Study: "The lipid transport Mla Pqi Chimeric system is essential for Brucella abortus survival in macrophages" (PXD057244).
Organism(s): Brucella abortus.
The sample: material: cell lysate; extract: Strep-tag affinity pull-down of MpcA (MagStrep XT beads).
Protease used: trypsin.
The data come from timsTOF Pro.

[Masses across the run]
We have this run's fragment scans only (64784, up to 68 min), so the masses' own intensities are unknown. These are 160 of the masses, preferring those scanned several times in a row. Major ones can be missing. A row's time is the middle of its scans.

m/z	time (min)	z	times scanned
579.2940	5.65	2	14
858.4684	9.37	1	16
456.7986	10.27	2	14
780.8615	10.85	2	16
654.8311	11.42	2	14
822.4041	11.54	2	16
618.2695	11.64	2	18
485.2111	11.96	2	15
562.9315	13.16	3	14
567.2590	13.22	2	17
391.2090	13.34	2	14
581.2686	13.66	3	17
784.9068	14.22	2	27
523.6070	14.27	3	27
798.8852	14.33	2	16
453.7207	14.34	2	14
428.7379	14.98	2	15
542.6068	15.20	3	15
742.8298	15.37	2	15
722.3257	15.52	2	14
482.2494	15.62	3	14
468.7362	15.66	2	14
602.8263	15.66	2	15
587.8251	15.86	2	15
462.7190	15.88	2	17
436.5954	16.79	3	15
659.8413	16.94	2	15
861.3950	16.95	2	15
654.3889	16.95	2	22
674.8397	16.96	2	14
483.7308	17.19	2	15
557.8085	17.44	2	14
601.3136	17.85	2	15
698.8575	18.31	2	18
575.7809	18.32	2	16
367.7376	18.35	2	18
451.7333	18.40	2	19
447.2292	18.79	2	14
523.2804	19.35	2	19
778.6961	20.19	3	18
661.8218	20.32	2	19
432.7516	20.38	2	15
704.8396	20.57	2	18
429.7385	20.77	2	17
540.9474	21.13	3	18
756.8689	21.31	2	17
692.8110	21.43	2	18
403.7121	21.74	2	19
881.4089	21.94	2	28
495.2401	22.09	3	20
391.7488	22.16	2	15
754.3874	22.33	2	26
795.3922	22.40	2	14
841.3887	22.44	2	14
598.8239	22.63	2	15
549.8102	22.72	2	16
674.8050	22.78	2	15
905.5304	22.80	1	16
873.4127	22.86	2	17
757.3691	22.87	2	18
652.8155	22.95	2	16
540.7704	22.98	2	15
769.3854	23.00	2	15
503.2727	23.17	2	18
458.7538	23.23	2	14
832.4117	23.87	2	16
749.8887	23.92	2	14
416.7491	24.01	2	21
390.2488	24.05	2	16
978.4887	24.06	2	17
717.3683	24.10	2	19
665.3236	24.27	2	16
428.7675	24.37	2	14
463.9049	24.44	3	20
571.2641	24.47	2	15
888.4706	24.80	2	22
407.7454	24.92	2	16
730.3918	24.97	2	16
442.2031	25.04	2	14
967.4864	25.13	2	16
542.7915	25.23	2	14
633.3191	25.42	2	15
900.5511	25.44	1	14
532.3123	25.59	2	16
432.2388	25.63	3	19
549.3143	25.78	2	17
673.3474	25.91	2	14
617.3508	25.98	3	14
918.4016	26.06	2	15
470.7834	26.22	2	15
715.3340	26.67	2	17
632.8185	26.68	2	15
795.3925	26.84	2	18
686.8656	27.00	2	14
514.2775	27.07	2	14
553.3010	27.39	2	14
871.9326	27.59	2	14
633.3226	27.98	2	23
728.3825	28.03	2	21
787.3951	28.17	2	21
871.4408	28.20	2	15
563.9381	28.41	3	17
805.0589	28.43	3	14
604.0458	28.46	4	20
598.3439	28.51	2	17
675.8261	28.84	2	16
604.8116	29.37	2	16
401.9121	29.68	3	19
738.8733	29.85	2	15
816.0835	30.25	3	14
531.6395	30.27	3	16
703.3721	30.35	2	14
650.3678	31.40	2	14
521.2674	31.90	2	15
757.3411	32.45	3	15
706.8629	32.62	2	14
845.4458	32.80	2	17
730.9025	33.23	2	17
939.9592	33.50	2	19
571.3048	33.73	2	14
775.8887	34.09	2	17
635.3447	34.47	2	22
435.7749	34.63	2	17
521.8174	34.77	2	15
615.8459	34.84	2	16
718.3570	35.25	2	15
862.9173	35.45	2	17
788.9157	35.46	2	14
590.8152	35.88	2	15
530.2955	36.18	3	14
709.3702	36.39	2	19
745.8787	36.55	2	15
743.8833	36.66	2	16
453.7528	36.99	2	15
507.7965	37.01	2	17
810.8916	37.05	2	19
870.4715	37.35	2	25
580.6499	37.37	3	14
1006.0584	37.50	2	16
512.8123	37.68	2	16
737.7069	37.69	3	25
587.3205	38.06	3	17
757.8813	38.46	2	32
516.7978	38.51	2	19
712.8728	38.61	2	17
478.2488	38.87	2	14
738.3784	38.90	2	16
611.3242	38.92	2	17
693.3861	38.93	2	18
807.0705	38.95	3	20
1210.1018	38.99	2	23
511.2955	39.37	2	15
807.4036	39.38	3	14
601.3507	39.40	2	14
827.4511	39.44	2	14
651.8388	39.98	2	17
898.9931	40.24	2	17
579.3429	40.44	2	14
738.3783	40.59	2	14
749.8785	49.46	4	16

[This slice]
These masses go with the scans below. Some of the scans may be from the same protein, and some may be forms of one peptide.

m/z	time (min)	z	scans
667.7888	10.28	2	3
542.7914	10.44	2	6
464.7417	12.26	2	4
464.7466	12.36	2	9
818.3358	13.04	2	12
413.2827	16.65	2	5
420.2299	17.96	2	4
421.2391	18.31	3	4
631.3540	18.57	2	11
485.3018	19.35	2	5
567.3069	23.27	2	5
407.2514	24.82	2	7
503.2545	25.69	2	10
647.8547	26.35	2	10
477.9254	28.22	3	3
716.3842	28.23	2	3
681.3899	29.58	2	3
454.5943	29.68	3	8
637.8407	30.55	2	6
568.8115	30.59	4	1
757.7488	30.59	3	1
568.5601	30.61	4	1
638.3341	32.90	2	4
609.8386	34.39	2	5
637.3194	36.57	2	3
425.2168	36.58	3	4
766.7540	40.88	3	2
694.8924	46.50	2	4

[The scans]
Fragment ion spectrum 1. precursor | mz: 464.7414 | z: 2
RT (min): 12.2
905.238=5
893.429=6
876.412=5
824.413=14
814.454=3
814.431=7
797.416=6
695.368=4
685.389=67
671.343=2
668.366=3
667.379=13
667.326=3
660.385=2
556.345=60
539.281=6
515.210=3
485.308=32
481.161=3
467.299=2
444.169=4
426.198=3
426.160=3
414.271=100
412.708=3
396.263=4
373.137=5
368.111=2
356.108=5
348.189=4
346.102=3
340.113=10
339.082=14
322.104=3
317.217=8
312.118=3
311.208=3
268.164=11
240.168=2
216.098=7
Labelled peaks: 317.22 [y3+ +GIK]; 414.27 [y4+ +P]; 485.31 [y5+ +A]; 556.35 [y6+ +A]; 685.39 [y7+ +E]; 814.43 [y8+ +E]; 373.14 [b3+ +NEE]; 444.17 [b4+ +A]; 515.21 [b5+ +A]; 396.26 [y4-H2O+]; 667.38 [y7-H2O+]; 668.37 [y7-NH3+]; 356.11 [b3-NH3+]; 426.16 [b4-H2O+]; 216.10 [a2+]; 268.16 [int. PGI]
Potential peptides: {"NEEAAPGIK": "99%"}

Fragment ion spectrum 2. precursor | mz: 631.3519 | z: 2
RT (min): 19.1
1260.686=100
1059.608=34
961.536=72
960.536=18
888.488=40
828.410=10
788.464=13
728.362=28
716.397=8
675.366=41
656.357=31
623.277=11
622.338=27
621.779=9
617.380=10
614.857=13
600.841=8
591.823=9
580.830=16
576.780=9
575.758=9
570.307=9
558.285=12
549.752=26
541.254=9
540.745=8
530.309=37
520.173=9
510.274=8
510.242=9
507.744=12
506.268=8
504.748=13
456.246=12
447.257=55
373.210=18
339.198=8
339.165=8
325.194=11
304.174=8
Labelled peaks: 447.26 [y4+]; 675.37 [y6+ +EV]; 788.46 [y7+ +I]; 960.54 [y9+ +AT]; 1059.61 [y10+ +V]; 530.31 [y10++]; 580.83 [y11++ +T]; 373.21 [b4+]; 456.25 [b5-H2O+]
Potential peptides: {"TTVATIEVDGKK": "99%"}

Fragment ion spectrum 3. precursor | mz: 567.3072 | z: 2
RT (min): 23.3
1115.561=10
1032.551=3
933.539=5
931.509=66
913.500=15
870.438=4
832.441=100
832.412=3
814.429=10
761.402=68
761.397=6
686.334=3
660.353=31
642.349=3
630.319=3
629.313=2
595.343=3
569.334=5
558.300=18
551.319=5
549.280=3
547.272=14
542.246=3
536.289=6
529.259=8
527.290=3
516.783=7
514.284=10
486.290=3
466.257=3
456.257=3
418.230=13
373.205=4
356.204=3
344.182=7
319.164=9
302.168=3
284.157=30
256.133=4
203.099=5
Relative to scan 2, the neutral mass is about 128.09 Da lighter. Shared peaks include that scan's b4+. Moved by the same mass, divided by the ion's charge: scan 2's y4+ to 319.16 (y3+ here), y6+ to 547.27 (y5+ here), y9+ to 832.44 (y8+ here), y10+ to 931.51 (y9+ here), y10++ to 466.26 (y9++ here).
Labelled peaks: 319.16 [y3+ +DGK]; 418.23 [y4+ +V]; 547.27 [y5+ +E]; 660.35 [y6+ +I]; 761.40 [y7+ +T]; 832.44 [y8+ +A]; 931.51 [y9+ +V]; 466.26 [y9++]; 1032.55 [y10+ +T]; 516.78 [y10++]; 203.10 [b2+ +TT]; 302.17 [b3+ +V]; 373.21 [b4+ +A]; 529.26 [y5-H2O+]; 642.35 [y6-H2O+]; 814.43 [y8-H2O+]; 913.50 [y9-H2O+]; 284.16 [b3-H2O+]; 569.33 [b6-H2O+]; 558.30 [p-H2O++]; 344.18 [int. TIE]
Potential peptides: {"TTVATIEVDGK": "99%"}

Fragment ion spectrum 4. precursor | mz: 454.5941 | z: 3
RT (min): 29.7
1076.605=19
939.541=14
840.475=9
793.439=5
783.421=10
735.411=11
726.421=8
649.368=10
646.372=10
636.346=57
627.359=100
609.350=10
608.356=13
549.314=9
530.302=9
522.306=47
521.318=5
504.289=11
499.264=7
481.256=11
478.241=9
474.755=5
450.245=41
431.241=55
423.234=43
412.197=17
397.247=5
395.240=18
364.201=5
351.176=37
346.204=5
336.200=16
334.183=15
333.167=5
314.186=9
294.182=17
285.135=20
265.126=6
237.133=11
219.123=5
Labelled peaks: 294.18 [y2+ +FK]; 431.24 [y3+ +H]; 530.30 [y4+ +V]; 627.36 [y5+ +P]; 314.19 [y5++]; 726.42 [y6+ +V]; 840.48 [y7+ +N]; 939.54 [y8+ +V]; 1076.61 [y9+ +H]; 423.23 [b4+]; 522.31 [b5+ +V]; 636.35 [b6+ +N]; 735.41 [b7+ +V]; 504.29 [b5-H2O+]; 395.24 [a4+]; 608.36 [a6+]; 237.13 [int. VH]; 285.14 [int. HF]; 336.20 [int. VVH]; 351.18 [int. HVN]; 450.25 [int. VHVN]; 481.26 [int. PVHF]
Potential peptides: {"SVVHVNVPVHFK": "99%"}

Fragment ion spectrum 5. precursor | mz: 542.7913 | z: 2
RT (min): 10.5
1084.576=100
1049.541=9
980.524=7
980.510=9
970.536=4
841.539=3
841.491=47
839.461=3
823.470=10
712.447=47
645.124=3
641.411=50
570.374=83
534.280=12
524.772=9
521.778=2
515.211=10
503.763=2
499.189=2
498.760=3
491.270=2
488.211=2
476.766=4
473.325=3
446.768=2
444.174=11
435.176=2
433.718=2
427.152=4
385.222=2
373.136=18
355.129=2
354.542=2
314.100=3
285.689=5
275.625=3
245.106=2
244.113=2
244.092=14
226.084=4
Against scan 1, this peptide measures about 156.10 Da heavier. The peaks in common include that scan's b3+, b4+ and b5+. Moved by the same mass: scan 1's y3+ to 473.33 (y4+ here), y4+ to 570.37 (y5+ here), y5+ to 641.41 (y6+ here), y6+ to 712.45 (y7+ here), y7+ to 841.49 (y8+ here).
Labelled peaks: 473.33 [y4+]; 570.37 [y5+ +P]; 285.69 [y5++]; 641.41 [y6+ +A]; 712.45 [y7+ +A]; 841.49 [y8+ +E]; 970.54 [y9+ +E]; 244.09 [b2+ +NE]; 373.14 [b3+ +E]; 444.17 [b4+ +A]; 515.21 [b5+ +A]; 476.77 [y9-H2O++]; 226.08 [b2-H2O+]; 355.13 [b3-H2O+]; 427.15 [b4-NH3+]; 534.28 [p-NH3++]; 1084.58 [p+]
Potential peptides: {"NEEAAPGIKR": "99%"}

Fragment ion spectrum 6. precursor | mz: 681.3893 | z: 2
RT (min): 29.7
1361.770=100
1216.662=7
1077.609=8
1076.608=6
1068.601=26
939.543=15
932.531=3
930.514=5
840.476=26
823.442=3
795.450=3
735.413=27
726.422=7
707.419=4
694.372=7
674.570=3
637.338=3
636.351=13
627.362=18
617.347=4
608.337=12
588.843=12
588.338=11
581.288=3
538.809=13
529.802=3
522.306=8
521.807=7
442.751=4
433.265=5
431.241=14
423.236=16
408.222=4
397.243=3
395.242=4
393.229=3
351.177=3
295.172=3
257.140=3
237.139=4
Same neutral mass as scan 4, at another charge and at about the same time. Recurring here: that scan's b6+, b7+, y3+, y5+, y6+, y7+, y8+ and y9+.
Labelled peaks: 431.24 [y3+ +HFK]; 627.36 [y5+ +PV]; 726.42 [y6+ +V]; 840.48 [y7+ +N]; 939.54 [y8+ +V]; 1076.61 [y9+ +H]; 538.81 [y9++]; 588.34 [y10++ +V]; 423.24 [b4+]; 522.31 [b5+ +V]; 636.35 [b6+ +N]; 735.41 [b7+ +V]; 1068.60 [b10+ +PVH]; 608.34 [b11++ +F]; 823.44 [y7-NH3+]; 408.22 [b8-NH3++]; 395.24 [a4+]; 707.42 [a7+]; 1361.77 [p+]; 351.18 [int. HVN]; 588.84 [y10++ iso1]; 1077.61 [y9+ iso1]
Potential peptides: {"SVVHVNVPVHFK": "99%"}

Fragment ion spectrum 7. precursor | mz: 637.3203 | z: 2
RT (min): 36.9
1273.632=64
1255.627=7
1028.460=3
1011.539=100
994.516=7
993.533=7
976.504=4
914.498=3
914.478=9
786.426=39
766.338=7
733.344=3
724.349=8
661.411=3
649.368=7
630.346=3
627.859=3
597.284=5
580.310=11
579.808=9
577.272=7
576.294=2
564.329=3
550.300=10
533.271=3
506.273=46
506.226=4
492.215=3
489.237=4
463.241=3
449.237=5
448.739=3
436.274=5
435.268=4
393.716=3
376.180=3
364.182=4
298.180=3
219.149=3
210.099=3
Labelled peaks: 435.27 [y3+ +FLR]; 550.30 [y4+ +D]; 649.37 [y5+ +V]; 786.43 [y6+ +H]; 393.72 [y6++]; 914.48 [y7+ +Q]; 1011.54 [y8+ +P]; 506.27 [y8++]; 579.81 [y9++ +F]; 724.35 [b6+]; 533.27 [y4-NH3+]; 448.74 [y7-H2O++]; 449.24 [y7-NH3++]; 993.53 [y8-H2O+]; 994.52 [y8-NH3+]; 1273.63 [p+]; 577.27 [int. PQHVD]; 580.31 [y9++ iso1]
Potential peptides: {"DFPQHVDFLR": "99%"}

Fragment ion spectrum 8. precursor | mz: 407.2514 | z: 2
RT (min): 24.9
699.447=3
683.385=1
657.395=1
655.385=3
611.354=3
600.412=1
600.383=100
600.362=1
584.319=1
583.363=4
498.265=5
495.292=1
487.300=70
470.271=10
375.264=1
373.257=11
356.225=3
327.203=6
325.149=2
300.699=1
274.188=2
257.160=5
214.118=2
Labelled peaks: 274.19 [y2+ +VR]; 373.26 [y3+ +V]; 487.30 [y4+ +N]; 600.38 [y5+ +L]; 300.70 [y5++]; 699.45 [y6+ +V]; 214.12 [b3+ +GGV]; 327.20 [b4+ +L]; 257.16 [y2-NH3+]; 470.27 [y4-NH3+]; 583.36 [y5-NH3+]
Potential peptides: {"GGVLNVVR": "99%"}

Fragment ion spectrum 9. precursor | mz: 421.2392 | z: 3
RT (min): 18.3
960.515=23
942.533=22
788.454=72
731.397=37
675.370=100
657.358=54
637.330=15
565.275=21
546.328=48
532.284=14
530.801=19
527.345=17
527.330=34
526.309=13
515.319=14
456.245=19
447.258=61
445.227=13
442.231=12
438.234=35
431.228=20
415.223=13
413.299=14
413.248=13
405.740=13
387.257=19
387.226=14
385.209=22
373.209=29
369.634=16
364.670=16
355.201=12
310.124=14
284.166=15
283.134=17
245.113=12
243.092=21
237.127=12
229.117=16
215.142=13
The same neutral mass as scan 2, in a different charge state. Shared peaks include scan 2's b4+, y4+, y6+ and y7+.
Labelled peaks: 447.26 [y4+]; 546.33 [y5+ +V]; 675.37 [y6+ +E]; 788.45 [y7+ +I]; 373.21 [b4+]; 657.36 [y6-H2O+]; 942.53 [y9-H2O+]; 284.17 [b3-H2O+]; 355.20 [b4-H2O+]; 456.25 [b5-H2O+]; 215.14 [int. TI]; 415.22 [int. ATIE]
Potential peptides: {"TTVATIEVDGKK": "90%"}

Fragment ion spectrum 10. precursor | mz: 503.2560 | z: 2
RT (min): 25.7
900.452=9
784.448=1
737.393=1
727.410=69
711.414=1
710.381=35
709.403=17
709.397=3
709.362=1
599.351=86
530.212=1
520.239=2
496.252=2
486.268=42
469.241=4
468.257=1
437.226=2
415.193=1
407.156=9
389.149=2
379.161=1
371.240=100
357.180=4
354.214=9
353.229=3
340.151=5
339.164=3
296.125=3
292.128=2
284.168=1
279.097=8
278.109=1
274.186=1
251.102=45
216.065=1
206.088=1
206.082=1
Labelled peaks: 274.19 [y2+ +VR]; 371.24 [y3+ +P]; 486.27 [y4+ +D]; 599.35 [y5+ +L]; 727.41 [y6+ +Q]; 279.10 [b2+ +DY]; 407.16 [b3+ +Q]; 520.24 [b4+ +L]; 353.23 [y3-H2O+]; 354.21 [y3-NH3+]; 468.26 [y4-H2O+]; 469.24 [y4-NH3+]; 709.40 [y6-H2O+]; 710.38 [y6-NH3+]; 437.23 [y7-NH3++]; 389.15 [b3-H2O+]; 251.10 [a2+]; 379.16 [a3+]; 292.13 [int. YQ]; 357.18 [int. QLD]
Potential peptides: {"DYQLDPVR": "99%"}

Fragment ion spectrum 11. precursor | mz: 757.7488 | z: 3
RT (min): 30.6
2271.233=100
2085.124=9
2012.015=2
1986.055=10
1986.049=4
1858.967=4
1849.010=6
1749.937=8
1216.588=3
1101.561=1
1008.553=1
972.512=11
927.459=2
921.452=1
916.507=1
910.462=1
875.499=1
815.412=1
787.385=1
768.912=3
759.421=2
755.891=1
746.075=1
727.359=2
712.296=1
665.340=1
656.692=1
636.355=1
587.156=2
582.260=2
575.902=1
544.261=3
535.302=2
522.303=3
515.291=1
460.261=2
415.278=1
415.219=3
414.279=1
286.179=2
Relative to scan 6, the neutral mass is about 909.46 Da heavier. Recurring here: that scan's b5+ and b6+. Moved by the same mass: that scan's y7+ to 1749.94 (y16+ here), y8+ to 1849.01 (y17+ here), y9+ to 1986.06 (y18+ here).
Labelled peaks: 414.28 [y4+]; 768.91 [y14++]; 1749.94 [y16+ +NV]; 1849.01 [y17+ +V]; 1986.06 [y18+ +H]; 2085.12 [y19+ +V]; 286.18 [b3+ +SVV]; 522.30 [b5+ +HV]; 636.36 [b6+ +N]; 2012.02 [b19+]; 910.46 [y9-H2O+]; 916.51 [y17-NH3++]; 2271.23 [p+]
Potential peptides: {"SVVHVNVPVHFKNEEAAPGIK": "90%"}
Further peaks fit a co-eluting peptide: VSLDEPGSGTIVDAR, 2+, precursor 758.38. Ions: 415.22 [b4+]; 544.26 [b5+]; 972.51 [y10+]; 1101.56 [y11+]; 1216.59 [y12+]

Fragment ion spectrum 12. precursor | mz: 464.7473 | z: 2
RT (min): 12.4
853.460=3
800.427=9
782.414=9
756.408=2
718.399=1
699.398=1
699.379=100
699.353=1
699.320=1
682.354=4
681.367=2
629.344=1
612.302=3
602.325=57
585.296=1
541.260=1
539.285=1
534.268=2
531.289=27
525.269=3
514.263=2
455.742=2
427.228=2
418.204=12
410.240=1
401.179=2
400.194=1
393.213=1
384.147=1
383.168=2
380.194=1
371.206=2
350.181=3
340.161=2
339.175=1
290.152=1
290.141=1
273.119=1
Labelled peaks: 418.20 [y3+ +QDR]; 531.29 [y4+ +I]; 602.33 [y5+ +A]; 699.38 [y6+ +P]; 800.43 [y7+ +T]; 273.12 [y2-NH3+]; 400.19 [y3-H2O+]; 401.18 [y3-NH3+]; 514.26 [y4-NH3+]; 585.30 [y5-NH3+]; 681.37 [y6-H2O+]; 682.35 [y6-NH3+]; 782.41 [y7-H2O+]; 853.46 [y8-H2O+]; 427.23 [y8-H2O++]; 380.19 [b5-H2O+]; 455.74 [p-H2O++]; 410.24 [int. PAIQ]; 525.27 [int. PAIQD]
Potential peptides: {"GATPAIQDR": "99%"}

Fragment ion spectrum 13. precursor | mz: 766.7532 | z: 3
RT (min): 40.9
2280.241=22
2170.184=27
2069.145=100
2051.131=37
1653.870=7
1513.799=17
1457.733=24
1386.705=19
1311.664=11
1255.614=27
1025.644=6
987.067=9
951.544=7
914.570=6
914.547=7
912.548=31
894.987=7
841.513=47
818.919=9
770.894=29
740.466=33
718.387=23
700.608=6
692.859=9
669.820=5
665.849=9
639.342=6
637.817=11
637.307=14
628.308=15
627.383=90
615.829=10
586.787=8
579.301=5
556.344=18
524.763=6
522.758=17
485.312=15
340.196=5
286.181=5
Labelled peaks: 485.31 [y5+]; 556.34 [y6+ +A]; 627.38 [y7+ +A]; 740.47 [y8+ +I]; 841.51 [y9+ +T]; 912.55 [y10+ +A]; 1025.64 [y11+ +I]; 2069.15 [y20+]; 2170.18 [y21+ +T]; 639.34 [b7+]; 586.79 [b11++]; 637.31 [b12++ +T]; 1386.71 [b13+ +I]; 1457.73 [b14+ +A]; 2051.13 [y20-H2O+]; 1255.61 [b12-H2O+]; 628.31 [b12-H2O++]; 770.89 [b15-H2O++]; 1653.87 [b16-H2O+]
Potential peptides: {"GATPAIQDRDFTIATIAAPAGLK": "99%"}

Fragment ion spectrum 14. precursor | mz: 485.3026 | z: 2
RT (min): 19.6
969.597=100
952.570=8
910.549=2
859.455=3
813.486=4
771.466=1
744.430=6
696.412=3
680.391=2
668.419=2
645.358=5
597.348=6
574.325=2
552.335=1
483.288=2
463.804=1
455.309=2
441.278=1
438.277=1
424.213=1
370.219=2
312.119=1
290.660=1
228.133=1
Labelled peaks: 813.49 [y8+]; 370.22 [b4+]; 597.35 [b6+ +LN]; 696.41 [b7+ +V]; 290.66 [b6-NH3++]; 668.42 [a7+]; 969.60 [p+]
Potential peptides: {"RGGVLNVVR": "90%"}

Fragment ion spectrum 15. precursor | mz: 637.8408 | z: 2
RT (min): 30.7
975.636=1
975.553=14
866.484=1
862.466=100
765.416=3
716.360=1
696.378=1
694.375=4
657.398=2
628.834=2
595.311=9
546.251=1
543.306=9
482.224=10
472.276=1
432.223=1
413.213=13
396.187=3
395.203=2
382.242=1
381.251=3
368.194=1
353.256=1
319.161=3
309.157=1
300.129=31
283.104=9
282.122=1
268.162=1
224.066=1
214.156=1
Labelled peaks: 319.16 [y3+ +GDK]; 482.22 [y4+ +Y]; 595.31 [y5+ +I]; 694.38 [y6+ +V]; 765.42 [y7+ +A]; 862.47 [y8+ +P]; 975.55 [y9+ +I]; 300.13 [b3+ +NGQ]; 413.21 [b4+ +I]; 543.31 [y10-H2O++]; 282.12 [b3-H2O+]; 283.10 [b3-NH3+]; 395.20 [b4-H2O+]; 396.19 [b4-NH3+]; 628.83 [p-H2O++]; 381.25 [int. IPAV]
Potential peptides: {"NGQIPAVIYGDK": "99%"}

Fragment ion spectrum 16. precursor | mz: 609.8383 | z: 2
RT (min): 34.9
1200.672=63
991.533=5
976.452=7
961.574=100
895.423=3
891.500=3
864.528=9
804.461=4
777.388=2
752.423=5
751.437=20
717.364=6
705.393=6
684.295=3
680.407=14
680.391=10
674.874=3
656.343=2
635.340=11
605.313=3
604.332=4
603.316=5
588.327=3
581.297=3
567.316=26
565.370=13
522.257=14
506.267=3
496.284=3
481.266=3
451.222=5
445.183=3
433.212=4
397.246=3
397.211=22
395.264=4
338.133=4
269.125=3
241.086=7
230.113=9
Labelled peaks: 397.21 [y3+ +SYK]; 496.28 [y4+ +V]; 567.32 [y5+ +A]; 680.39 [y6+ +I]; 751.44 [y7+ +A]; 864.53 [y8+ +L]; 961.57 [y9+ +P]; 241.09 [b2-NH3+]; 338.13 [b3-NH3+]; 451.22 [b4-NH3+]; 522.26 [b5-NH3+]; 635.34 [b6-NH3+]; 705.39 [b7-H2O+]; 804.46 [b8-H2O+]; 891.50 [b9-H2O+]; 230.11 [a2+]; 395.26 [int. PLAI]; 565.37 [int. PLAIAV]
Potential peptides: {"QEPLAIAVSYK": "99%"}

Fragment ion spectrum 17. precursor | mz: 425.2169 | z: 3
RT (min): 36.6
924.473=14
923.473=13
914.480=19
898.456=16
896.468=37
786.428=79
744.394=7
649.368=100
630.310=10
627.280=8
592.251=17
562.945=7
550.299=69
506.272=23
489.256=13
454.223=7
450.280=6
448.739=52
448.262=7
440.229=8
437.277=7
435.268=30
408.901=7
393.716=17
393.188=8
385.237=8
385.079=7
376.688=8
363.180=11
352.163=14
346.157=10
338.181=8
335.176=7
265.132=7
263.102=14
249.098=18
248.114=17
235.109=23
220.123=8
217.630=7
Same neutral mass as scan 7, at another charge and at about the same time. Shared peaks include scan 7's y3+, y4+, y5+, y6+, y6++, y7+ and y8++.
Labelled peaks: 435.27 [y3+ +FLR]; 550.30 [y4+ +D]; 649.37 [y5+ +V]; 786.43 [y6+ +H]; 393.72 [y6++]; 914.48 [y7+ +Q]; 506.27 [y8++ +P]; 263.10 [b2+ +DF]; 896.47 [y7-H2O+]; 448.74 [y7-H2O++]; 235.11 [a2+]; 352.16 [int. HVD]; 363.18 [int. PQH]
Potential peptides: {"DFPQHVDFLR": "99%"}

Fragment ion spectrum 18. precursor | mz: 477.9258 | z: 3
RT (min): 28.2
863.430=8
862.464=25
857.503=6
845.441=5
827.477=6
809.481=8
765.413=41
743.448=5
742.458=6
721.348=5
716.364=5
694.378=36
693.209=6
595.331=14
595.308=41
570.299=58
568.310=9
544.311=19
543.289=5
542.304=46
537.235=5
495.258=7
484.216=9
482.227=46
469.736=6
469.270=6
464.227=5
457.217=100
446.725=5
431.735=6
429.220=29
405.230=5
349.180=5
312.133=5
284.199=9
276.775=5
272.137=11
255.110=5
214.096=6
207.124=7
Relative to scan 15, the neutral mass is about 157.09 Da heavier. The peaks in common include that scan's y4+, y5+, y6+, y7+ and y8+. Shifted by that mass: that scan's b3+ to 457.22 (b4+ here), b4+ to 570.30 (b5+ here).
Labelled peaks: 482.23 [y4+]; 595.31 [y5+ +I]; 694.38 [y6+ +V]; 765.41 [y7+ +A]; 862.46 [y8+ +P]; 431.74 [y8++]; 272.14 [b2+ +RN[Deamidated]]; 457.22 [b4+ +GQ]; 570.30 [b5+ +I]; 845.44 [y8-NH3+]; 255.11 [b2-NH3+]; 312.13 [b3-NH3+]; 429.22 [a4+]; 542.30 [a5+]; 284.20 [int. AVI]; 544.31 [int. PAVIY]
Potential peptides: {"RN[Deamidated]GQIPAVIYGDK": "95%"}

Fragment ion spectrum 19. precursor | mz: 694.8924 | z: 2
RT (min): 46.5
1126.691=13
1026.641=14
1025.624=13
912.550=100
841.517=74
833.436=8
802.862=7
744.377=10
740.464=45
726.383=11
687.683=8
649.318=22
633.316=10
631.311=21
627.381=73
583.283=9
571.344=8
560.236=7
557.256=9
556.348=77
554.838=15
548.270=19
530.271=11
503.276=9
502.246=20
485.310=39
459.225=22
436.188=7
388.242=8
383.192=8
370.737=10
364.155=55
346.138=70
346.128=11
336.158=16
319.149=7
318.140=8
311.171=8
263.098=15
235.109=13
Compared with scan 13, this peptide measures about 909.47 Da lighter. Recurring here: that scan's y5+, y6+, y7+, y8+, y9+, y10+ and y11+. Shifted by that mass: scan 13's b14+ to 548.27 (b5+ here).
Labelled peaks: 485.31 [y5+]; 556.35 [y6+ +A]; 627.38 [y7+ +A]; 740.46 [y8+ +I]; 370.74 [y8++]; 841.52 [y9+ +T]; 912.55 [y10+ +A]; 1025.62 [y11+ +I]; 1126.69 [y12+ +T]; 263.10 [b2+ +DF]; 364.16 [b3+ +T]; 548.27 [b5+ +IA]; 649.32 [b6+ +T]; 833.44 [b8+ +IA]; 554.84 [y12-H2O++]; 346.14 [b3-H2O+]; 459.23 [b4-H2O+]; 530.27 [b5-H2O+]; 631.31 [b6-H2O+]; 235.11 [a2+]; 336.16 [a3+]; 311.17 [int. AAPA]
Potential peptides: {"DFTIATIAAPAGLK": "99%"}

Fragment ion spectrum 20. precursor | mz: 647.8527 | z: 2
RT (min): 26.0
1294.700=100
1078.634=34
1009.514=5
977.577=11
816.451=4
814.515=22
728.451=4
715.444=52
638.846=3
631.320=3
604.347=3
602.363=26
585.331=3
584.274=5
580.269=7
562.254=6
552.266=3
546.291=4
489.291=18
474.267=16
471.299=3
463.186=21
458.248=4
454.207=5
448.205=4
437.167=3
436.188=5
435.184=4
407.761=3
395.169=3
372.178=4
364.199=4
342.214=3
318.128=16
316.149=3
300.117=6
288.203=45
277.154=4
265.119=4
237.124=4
Labelled peaks: 288.20 [y2+ +LR]; 474.27 [y4+ +AD]; 602.36 [y5+ +K]; 715.44 [y6+ +L]; 814.52 [y7+ +V]; 407.76 [y7++]; 977.58 [y8+ +Y]; 489.29 [y8++]; 1078.63 [y9+ +T]; 604.35 [y10++ +E]; 318.13 [b3+ +SET]; 580.27 [b5+ +YV]; 585.33 [y5-NH3+]; 300.12 [b3-H2O+]; 463.19 [b4-H2O+]; 562.25 [b5-H2O+]; 552.27 [a5+]; 638.85 [p-H2O++]; 1294.70 [p+]; 237.12 [int. TY-CO]; 265.12 [int. TY]
Potential peptides: {"SETYVLKADLR": "99%"}

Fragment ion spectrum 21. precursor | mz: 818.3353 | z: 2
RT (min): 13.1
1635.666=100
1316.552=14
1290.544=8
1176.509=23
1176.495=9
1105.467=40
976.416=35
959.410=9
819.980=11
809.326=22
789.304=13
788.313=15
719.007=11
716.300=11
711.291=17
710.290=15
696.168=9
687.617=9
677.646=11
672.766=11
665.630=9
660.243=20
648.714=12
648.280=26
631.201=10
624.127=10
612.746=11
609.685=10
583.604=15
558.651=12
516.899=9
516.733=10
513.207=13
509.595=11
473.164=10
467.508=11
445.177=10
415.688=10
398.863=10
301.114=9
Labelled peaks: 648.28 [y6+]; 976.42 [y10+]; 1105.47 [y11+ +E]; 1176.50 [y12+ +A]; 1290.54 [y13+ +N]; 710.29 [y14++ +E]; 660.24 [b6+]; 1316.55 [b13+]; 716.30 [b14++ +D]; 809.33 [p-H2O++]
Potential peptides: {"SEENAEGAAEEAKDGE": "99%"}

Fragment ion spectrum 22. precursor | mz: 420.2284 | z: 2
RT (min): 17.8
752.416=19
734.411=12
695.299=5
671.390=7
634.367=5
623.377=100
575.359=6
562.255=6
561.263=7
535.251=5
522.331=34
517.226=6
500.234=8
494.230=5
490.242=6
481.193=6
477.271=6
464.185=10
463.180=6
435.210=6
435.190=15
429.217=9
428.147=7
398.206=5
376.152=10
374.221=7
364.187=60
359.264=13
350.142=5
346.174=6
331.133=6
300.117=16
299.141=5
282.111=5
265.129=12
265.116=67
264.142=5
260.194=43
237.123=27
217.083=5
Compared with scan 20, this peptide measures about 455.25 Da lighter. Moved by the same mass: that scan's y6+ to 260.19 (y2+ here), y7+ to 359.26 (y3+ here), y8+ to 522.33 (y4+ here), y9+ to 623.38 (y5+ here).
Labelled peaks: 260.19 [y2+ +LK]; 359.26 [y3+ +V]; 522.33 [y4+ +Y]; 623.38 [y5+ +T]; 752.42 [y6+ +E]; 217.08 [b2+ +SE]; 481.19 [b4+ +TY]; 734.41 [y6-H2O+]; 300.12 [b3-H2O+]; 463.18 [b4-H2O+]; 562.26 [b5-H2O+]; 237.12 [int. TY-CO]; 265.12 [int. TY]; 346.17 [int. TYV-H2O]; 364.19 [int. TYV]; 477.27 [int. TYVL]
Potential peptides: {"SETYVLK": "99%"}

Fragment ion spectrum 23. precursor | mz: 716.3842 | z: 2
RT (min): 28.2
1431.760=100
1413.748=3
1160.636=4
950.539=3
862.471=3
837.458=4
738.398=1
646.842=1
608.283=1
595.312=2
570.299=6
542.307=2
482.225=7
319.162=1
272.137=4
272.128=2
The same neutral mass as scan 18, at another charge and at about the same time. The peaks in common include scan 18's b2+, b5+, y4+, y5+ and y8+.
Labelled peaks: 319.16 [y3+ +GDK]; 482.23 [y4+ +Y]; 595.31 [y5+ +I]; 862.47 [y8+ +PAV]; 1160.64 [y11+ +GQI]; 272.14 [b2+ +RN[Deamidated]]; 570.30 [b5+ +GQI]; 738.40 [b7+ +PA]; 837.46 [b8+ +V]; 950.54 [b9+ +I]; 542.31 [a5+]; 1431.76 [p+]
Potential peptides: {"RN[Deamidated]GQIPAVIYGDK": "99%"}

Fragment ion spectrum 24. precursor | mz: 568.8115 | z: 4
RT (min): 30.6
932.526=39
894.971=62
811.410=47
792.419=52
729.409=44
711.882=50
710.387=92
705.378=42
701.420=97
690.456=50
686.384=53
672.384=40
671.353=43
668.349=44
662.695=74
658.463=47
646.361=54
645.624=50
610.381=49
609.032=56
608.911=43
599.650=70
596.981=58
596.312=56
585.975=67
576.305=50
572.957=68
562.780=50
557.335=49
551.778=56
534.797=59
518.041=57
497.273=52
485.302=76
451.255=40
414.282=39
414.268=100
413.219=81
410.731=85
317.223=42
Labelled peaks: -
Potential peptides: no confident match

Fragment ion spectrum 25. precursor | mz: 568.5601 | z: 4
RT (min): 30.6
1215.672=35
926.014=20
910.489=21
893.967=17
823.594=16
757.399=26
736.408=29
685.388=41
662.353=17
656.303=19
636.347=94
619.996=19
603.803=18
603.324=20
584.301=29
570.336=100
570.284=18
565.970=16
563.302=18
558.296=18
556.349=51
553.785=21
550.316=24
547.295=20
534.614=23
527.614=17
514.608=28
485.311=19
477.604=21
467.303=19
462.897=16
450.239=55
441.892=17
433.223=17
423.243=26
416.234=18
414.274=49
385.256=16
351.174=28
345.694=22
Compared with scan 1, this peptide measures about 1342.74 Da heavier. Shared peaks include that scan's y4+, y5+, y6+ and y7+.
Labelled peaks: 414.27 [y4+]; 485.31 [y5+ +A]; 556.35 [y6+ +A]; 685.39 [y7+ +E]; 636.35 [b6+]; 1215.67 [b11+]; 893.97 [b16++]; 620.00 [b17+++ +A]
Potential peptides: {"SVVHVNVPVHFKNEEAAPGIK": "90%"}

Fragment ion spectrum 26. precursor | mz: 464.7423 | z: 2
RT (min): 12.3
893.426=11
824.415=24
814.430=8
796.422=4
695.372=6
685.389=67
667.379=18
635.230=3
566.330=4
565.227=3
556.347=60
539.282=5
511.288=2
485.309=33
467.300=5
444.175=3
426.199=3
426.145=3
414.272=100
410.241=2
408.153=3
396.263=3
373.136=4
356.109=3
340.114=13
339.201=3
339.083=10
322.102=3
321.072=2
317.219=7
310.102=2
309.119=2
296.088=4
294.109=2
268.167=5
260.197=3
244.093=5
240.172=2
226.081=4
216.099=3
Same precursor as scan 1 and at about the same time. The peaks in common include scan 1's b3+, b4+, y3+, y4+, y5+, y6+, y7+ and y8+.
Labelled peaks: 260.20 [y2+ +IK]; 317.22 [y3+ +G]; 414.27 [y4+ +P]; 485.31 [y5+ +A]; 556.35 [y6+ +A]; 685.39 [y7+ +E]; 814.43 [y8+ +E]; 244.09 [b2+ +NE]; 373.14 [b3+ +E]; 444.18 [b4+ +A]; 396.26 [y4-H2O+]; 667.38 [y7-H2O+]; 796.42 [y8-H2O+]; 226.08 [b2-H2O+]; 356.11 [b3-NH3+]; 216.10 [a2+]; 268.17 [int. PGI]; 339.20 [int. APGI]
Potential peptides: {"NEEAAPGIK": "99%"}

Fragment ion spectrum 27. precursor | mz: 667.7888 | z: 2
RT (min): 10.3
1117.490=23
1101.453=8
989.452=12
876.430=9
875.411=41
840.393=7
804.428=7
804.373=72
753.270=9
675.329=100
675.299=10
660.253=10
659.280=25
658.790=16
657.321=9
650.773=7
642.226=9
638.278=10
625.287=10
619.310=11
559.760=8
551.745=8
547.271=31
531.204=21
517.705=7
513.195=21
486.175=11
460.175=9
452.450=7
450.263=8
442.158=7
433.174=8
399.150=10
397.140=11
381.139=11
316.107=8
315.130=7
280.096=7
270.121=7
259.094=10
Relative to scan 21, this peptide measures about 301.09 Da lighter. Shared peaks include scan 21's b6+. Shifted by that mass: scan 21's y10+ to 675.33 (y7+ here), y11+ to 804.37 (y8+ here), y12+ to 875.41 (y9+ here), y13+ to 989.45 (y10+ here).
Labelled peaks: 547.27 [y5+]; 675.33 [y7+ +GA]; 804.37 [y8+ +E]; 875.41 [y9+ +A]; 989.45 [y10+ +N]; 559.76 [y11++ +E]; 460.18 [b4+]; 531.20 [b5+ +A]; 660.25 [b6+ +E]; 657.32 [y7-H2O+]; 1101.45 [y11-NH3+]; 442.16 [b4-H2O+]; 513.20 [b5-H2O+]; 642.23 [b6-H2O+]; 658.79 [p-H2O++]; 659.28 [p-NH3++]; 259.09 [int. EE]; 315.13 [int. ENA]
Potential peptides: {"SEENAEGAAEEAK": "99%"}

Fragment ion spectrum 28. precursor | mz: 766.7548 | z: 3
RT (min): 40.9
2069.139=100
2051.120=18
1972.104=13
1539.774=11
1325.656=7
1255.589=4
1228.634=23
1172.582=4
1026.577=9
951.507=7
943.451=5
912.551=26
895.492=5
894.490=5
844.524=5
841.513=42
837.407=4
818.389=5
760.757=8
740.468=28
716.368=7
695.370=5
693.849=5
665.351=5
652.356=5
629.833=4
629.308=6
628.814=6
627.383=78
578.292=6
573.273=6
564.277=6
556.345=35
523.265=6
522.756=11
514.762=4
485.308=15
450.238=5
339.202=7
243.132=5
The same precursor as scan 13 and at about the same time. The peaks in common include that scan's y5+, y6+, y7+, y8+, y9+, y10+ and y20+.
Labelled peaks: 485.31 [y5+]; 556.35 [y6+ +A]; 627.38 [y7+ +A]; 740.47 [y8+ +I]; 841.51 [y9+ +T]; 912.55 [y10+ +A]; 894.49 [y17++]; 2069.14 [y20+ +PAI]; 693.85 [b13++]; 2051.12 [y20-H2O+]; 760.76 [p-H2O+++]; 339.20 [int. PAGL]
Potential peptides: {"GATPAIQDRDFTIATIAAPAGLK": "90%"}

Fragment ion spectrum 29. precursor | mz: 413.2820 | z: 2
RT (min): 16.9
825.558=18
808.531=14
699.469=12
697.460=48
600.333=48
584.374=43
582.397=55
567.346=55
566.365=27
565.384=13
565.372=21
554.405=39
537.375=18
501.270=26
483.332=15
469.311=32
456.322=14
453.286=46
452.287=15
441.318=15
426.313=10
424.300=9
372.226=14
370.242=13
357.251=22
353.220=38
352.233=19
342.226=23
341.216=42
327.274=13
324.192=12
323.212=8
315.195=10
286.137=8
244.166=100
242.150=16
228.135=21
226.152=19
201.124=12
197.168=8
Labelled peaks: 244.17 [y2+ +PK]; 357.25 [y3+ +L]; 456.32 [y4+ +V]; 584.37 [y5+ +Q]; 697.46 [y6+ +I]; 370.24 [b3+ +KIQ]; 469.31 [b4+ +V]; 582.40 [b5+ +L]; 567.35 [y5-NH3+]; 352.23 [b3-H2O+]; 353.22 [b3-NH3+]; 452.29 [b4-NH3+]; 226.15 [b4-H2O++]; 565.37 [b5-NH3+]; 441.32 [a4+]; 554.41 [a5+]; 825.56 [p+]; 228.14 [int. QV]; 242.15 [int. IQ]; 341.22 [int. IQV]
Potential peptides: {"KIQVLPK": "99%"}

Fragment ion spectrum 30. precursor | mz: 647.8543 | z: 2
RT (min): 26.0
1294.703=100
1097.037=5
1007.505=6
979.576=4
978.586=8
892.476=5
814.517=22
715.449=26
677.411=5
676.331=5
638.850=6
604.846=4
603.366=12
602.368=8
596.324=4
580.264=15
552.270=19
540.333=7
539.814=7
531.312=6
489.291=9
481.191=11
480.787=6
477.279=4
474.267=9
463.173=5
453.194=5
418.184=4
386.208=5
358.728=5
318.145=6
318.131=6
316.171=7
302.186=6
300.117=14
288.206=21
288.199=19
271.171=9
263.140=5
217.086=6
The same precursor as scan 20 and at about the same time. Recurring here: that scan's b3+, b5+, y2+, y4+, y5+, y6+, y7+ and y8++.
Labelled peaks: 288.21 [y2+ +LR]; 474.27 [y4+ +AD]; 602.37 [y5+ +K]; 715.45 [y6+ +L]; 814.52 [y7+ +V]; 489.29 [y8++ +Y]; 539.81 [y9++ +T]; 217.09 [b2+ +SE]; 318.13 [b3+ +T]; 481.19 [b4+ +Y]; 580.26 [b5+ +V]; 892.48 [b8+ +LKA]; 1007.51 [b9+ +D]; 386.21 [y3-NH3+]; 480.79 [y8-NH3++]; 531.31 [y9-NH3++]; 300.12 [b3-H2O+]; 463.17 [b4-H2O+]; 552.27 [a5+]; 638.85 [p-H2O++]; 1294.70 [p+]; 263.14 [int. YV]
Potential peptides: {"SETYVLKADLR": "99%"}

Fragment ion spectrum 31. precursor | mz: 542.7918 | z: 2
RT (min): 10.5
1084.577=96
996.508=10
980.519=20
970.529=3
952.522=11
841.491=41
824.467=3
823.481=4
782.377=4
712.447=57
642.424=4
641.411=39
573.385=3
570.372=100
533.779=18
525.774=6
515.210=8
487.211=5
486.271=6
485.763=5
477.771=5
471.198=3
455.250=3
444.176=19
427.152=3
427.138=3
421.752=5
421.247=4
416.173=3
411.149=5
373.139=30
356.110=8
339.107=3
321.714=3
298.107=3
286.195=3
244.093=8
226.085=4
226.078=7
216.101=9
The same precursor as scan 5 and at about the same time. Shared peaks include scan 5's b3+, b4+, b5+, y5+, y6+, y7+, y8+ and y9+.
Labelled peaks: 570.37 [y5+]; 641.41 [y6+ +A]; 712.45 [y7+ +A]; 841.49 [y8+ +E]; 421.25 [y8++]; 970.53 [y9+ +E]; 485.76 [y9++]; 244.09 [b2+ +NE]; 373.14 [b3+ +E]; 444.18 [b4+ +A]; 515.21 [b5+ +A]; 782.38 [b8+ +PGI]; 823.48 [y8-H2O+]; 824.47 [y8-NH3+]; 952.52 [y9-H2O+]; 226.09 [b2-H2O+]; 356.11 [b3-NH3+]; 427.15 [b4-NH3+]; 216.10 [a2+]; 487.21 [a5+]; 533.78 [p-H2O++]; 1084.58 [p+]; 421.75 [y8++ iso1]
Potential peptides: {"NEEAAPGIKR": "99%"}

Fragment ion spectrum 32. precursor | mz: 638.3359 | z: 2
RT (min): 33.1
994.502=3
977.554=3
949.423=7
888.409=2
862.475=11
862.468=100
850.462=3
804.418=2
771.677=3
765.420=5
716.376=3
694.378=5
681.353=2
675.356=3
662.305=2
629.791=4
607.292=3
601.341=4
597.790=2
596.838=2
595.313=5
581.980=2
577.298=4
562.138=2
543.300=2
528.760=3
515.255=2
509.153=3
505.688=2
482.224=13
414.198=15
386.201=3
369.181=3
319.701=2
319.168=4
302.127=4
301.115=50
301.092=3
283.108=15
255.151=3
Against scan 15, the neutral mass is about 0.99 Da heavier. The peaks in common include that scan's y4+, y5+, y6+, y7+ and y8+. Shifted by that mass: that scan's b3+ to 301.12, b4+ to 414.20.
Labelled peaks: 482.22 [y4+]; 595.31 [y5+ +I]; 694.38 [y6+ +V]; 765.42 [y7+ +A]; 862.47 [y8+ +P]; 301.12 [b3+ +N[Deamidated]GQ]; 414.20 [b4+ +I]; 681.35 [b7+ +PAV]; 577.30 [y5-H2O+]; 543.30 [y10-H2O++]; 283.11 [b3-H2O+]
Potential peptides: {"N[Deamidated]GQIPAVIYGDK": "95%"}

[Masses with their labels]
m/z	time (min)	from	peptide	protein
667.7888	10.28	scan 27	SEENAEGAAEEAK	rplY
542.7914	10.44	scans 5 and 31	NEEAAPGIKR	rplY
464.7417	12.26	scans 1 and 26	NEEAAPGIK	rplY
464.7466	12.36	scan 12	GATPAIQDR	rplY
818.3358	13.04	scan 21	SEENAEGAAEEAKDGE	rplY
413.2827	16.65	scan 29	KIQVLPK	rplY
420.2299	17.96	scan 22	SETYVLK	rplY
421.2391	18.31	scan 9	TTVATIEVDGKK	rplY
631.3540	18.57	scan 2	TTVATIEVDGKK	rplY
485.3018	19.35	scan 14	RGGVLNVVR	rplY
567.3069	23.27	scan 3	TTVATIEVDGK	rplY
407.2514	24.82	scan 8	GGVLNVVR	rplY
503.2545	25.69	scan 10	DYQLDPVR	rplY
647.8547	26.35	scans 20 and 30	SETYVLKADLR	rplY
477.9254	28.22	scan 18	RN[Deamidated]GQIPAVIYGDK	rplY
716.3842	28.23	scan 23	RN[Deamidated]GQIPAVIYGDK	rplY
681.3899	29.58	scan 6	SVVHVNVPVHFK	rplY
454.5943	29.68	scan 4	SVVHVNVPVHFK	rplY
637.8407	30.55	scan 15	NGQIPAVIYGDK	rplY
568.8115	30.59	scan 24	no label	-
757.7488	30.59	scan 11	SVVHVNVPVHFKNEEAAPGIK	rplY
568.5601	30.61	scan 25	SVVHVNVPVHFKNEEAAPGIK	rplY
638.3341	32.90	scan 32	N[Deamidated]GQIPAVIYGDK	rplY
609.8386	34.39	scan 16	QEPLAIAVSYK	rplY
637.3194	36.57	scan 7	DFPQHVDFLR	rplY
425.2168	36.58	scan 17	DFPQHVDFLR	rplY
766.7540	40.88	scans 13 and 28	GATPAIQDRDFTIATIAAPAGLK	rplY
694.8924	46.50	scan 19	DFTIATIAAPAGLK	rplY

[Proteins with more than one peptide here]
- Scans 1, 2, 3, 4, 5, 6, 7, 8, 9, 10, 11, 12, 13, 14, 15, 16, 17, 18, 19, 20, 21, 22, 23, 25, 26, 27, 28, 29, 30, 31 and 32: 21 peptides of Large ribosomal subunit protein bL25 (rplY, Q57BY2). These scans cover residues 2-12, 25-48, 61-96, 101-130 and 169-207 of its 207 residues.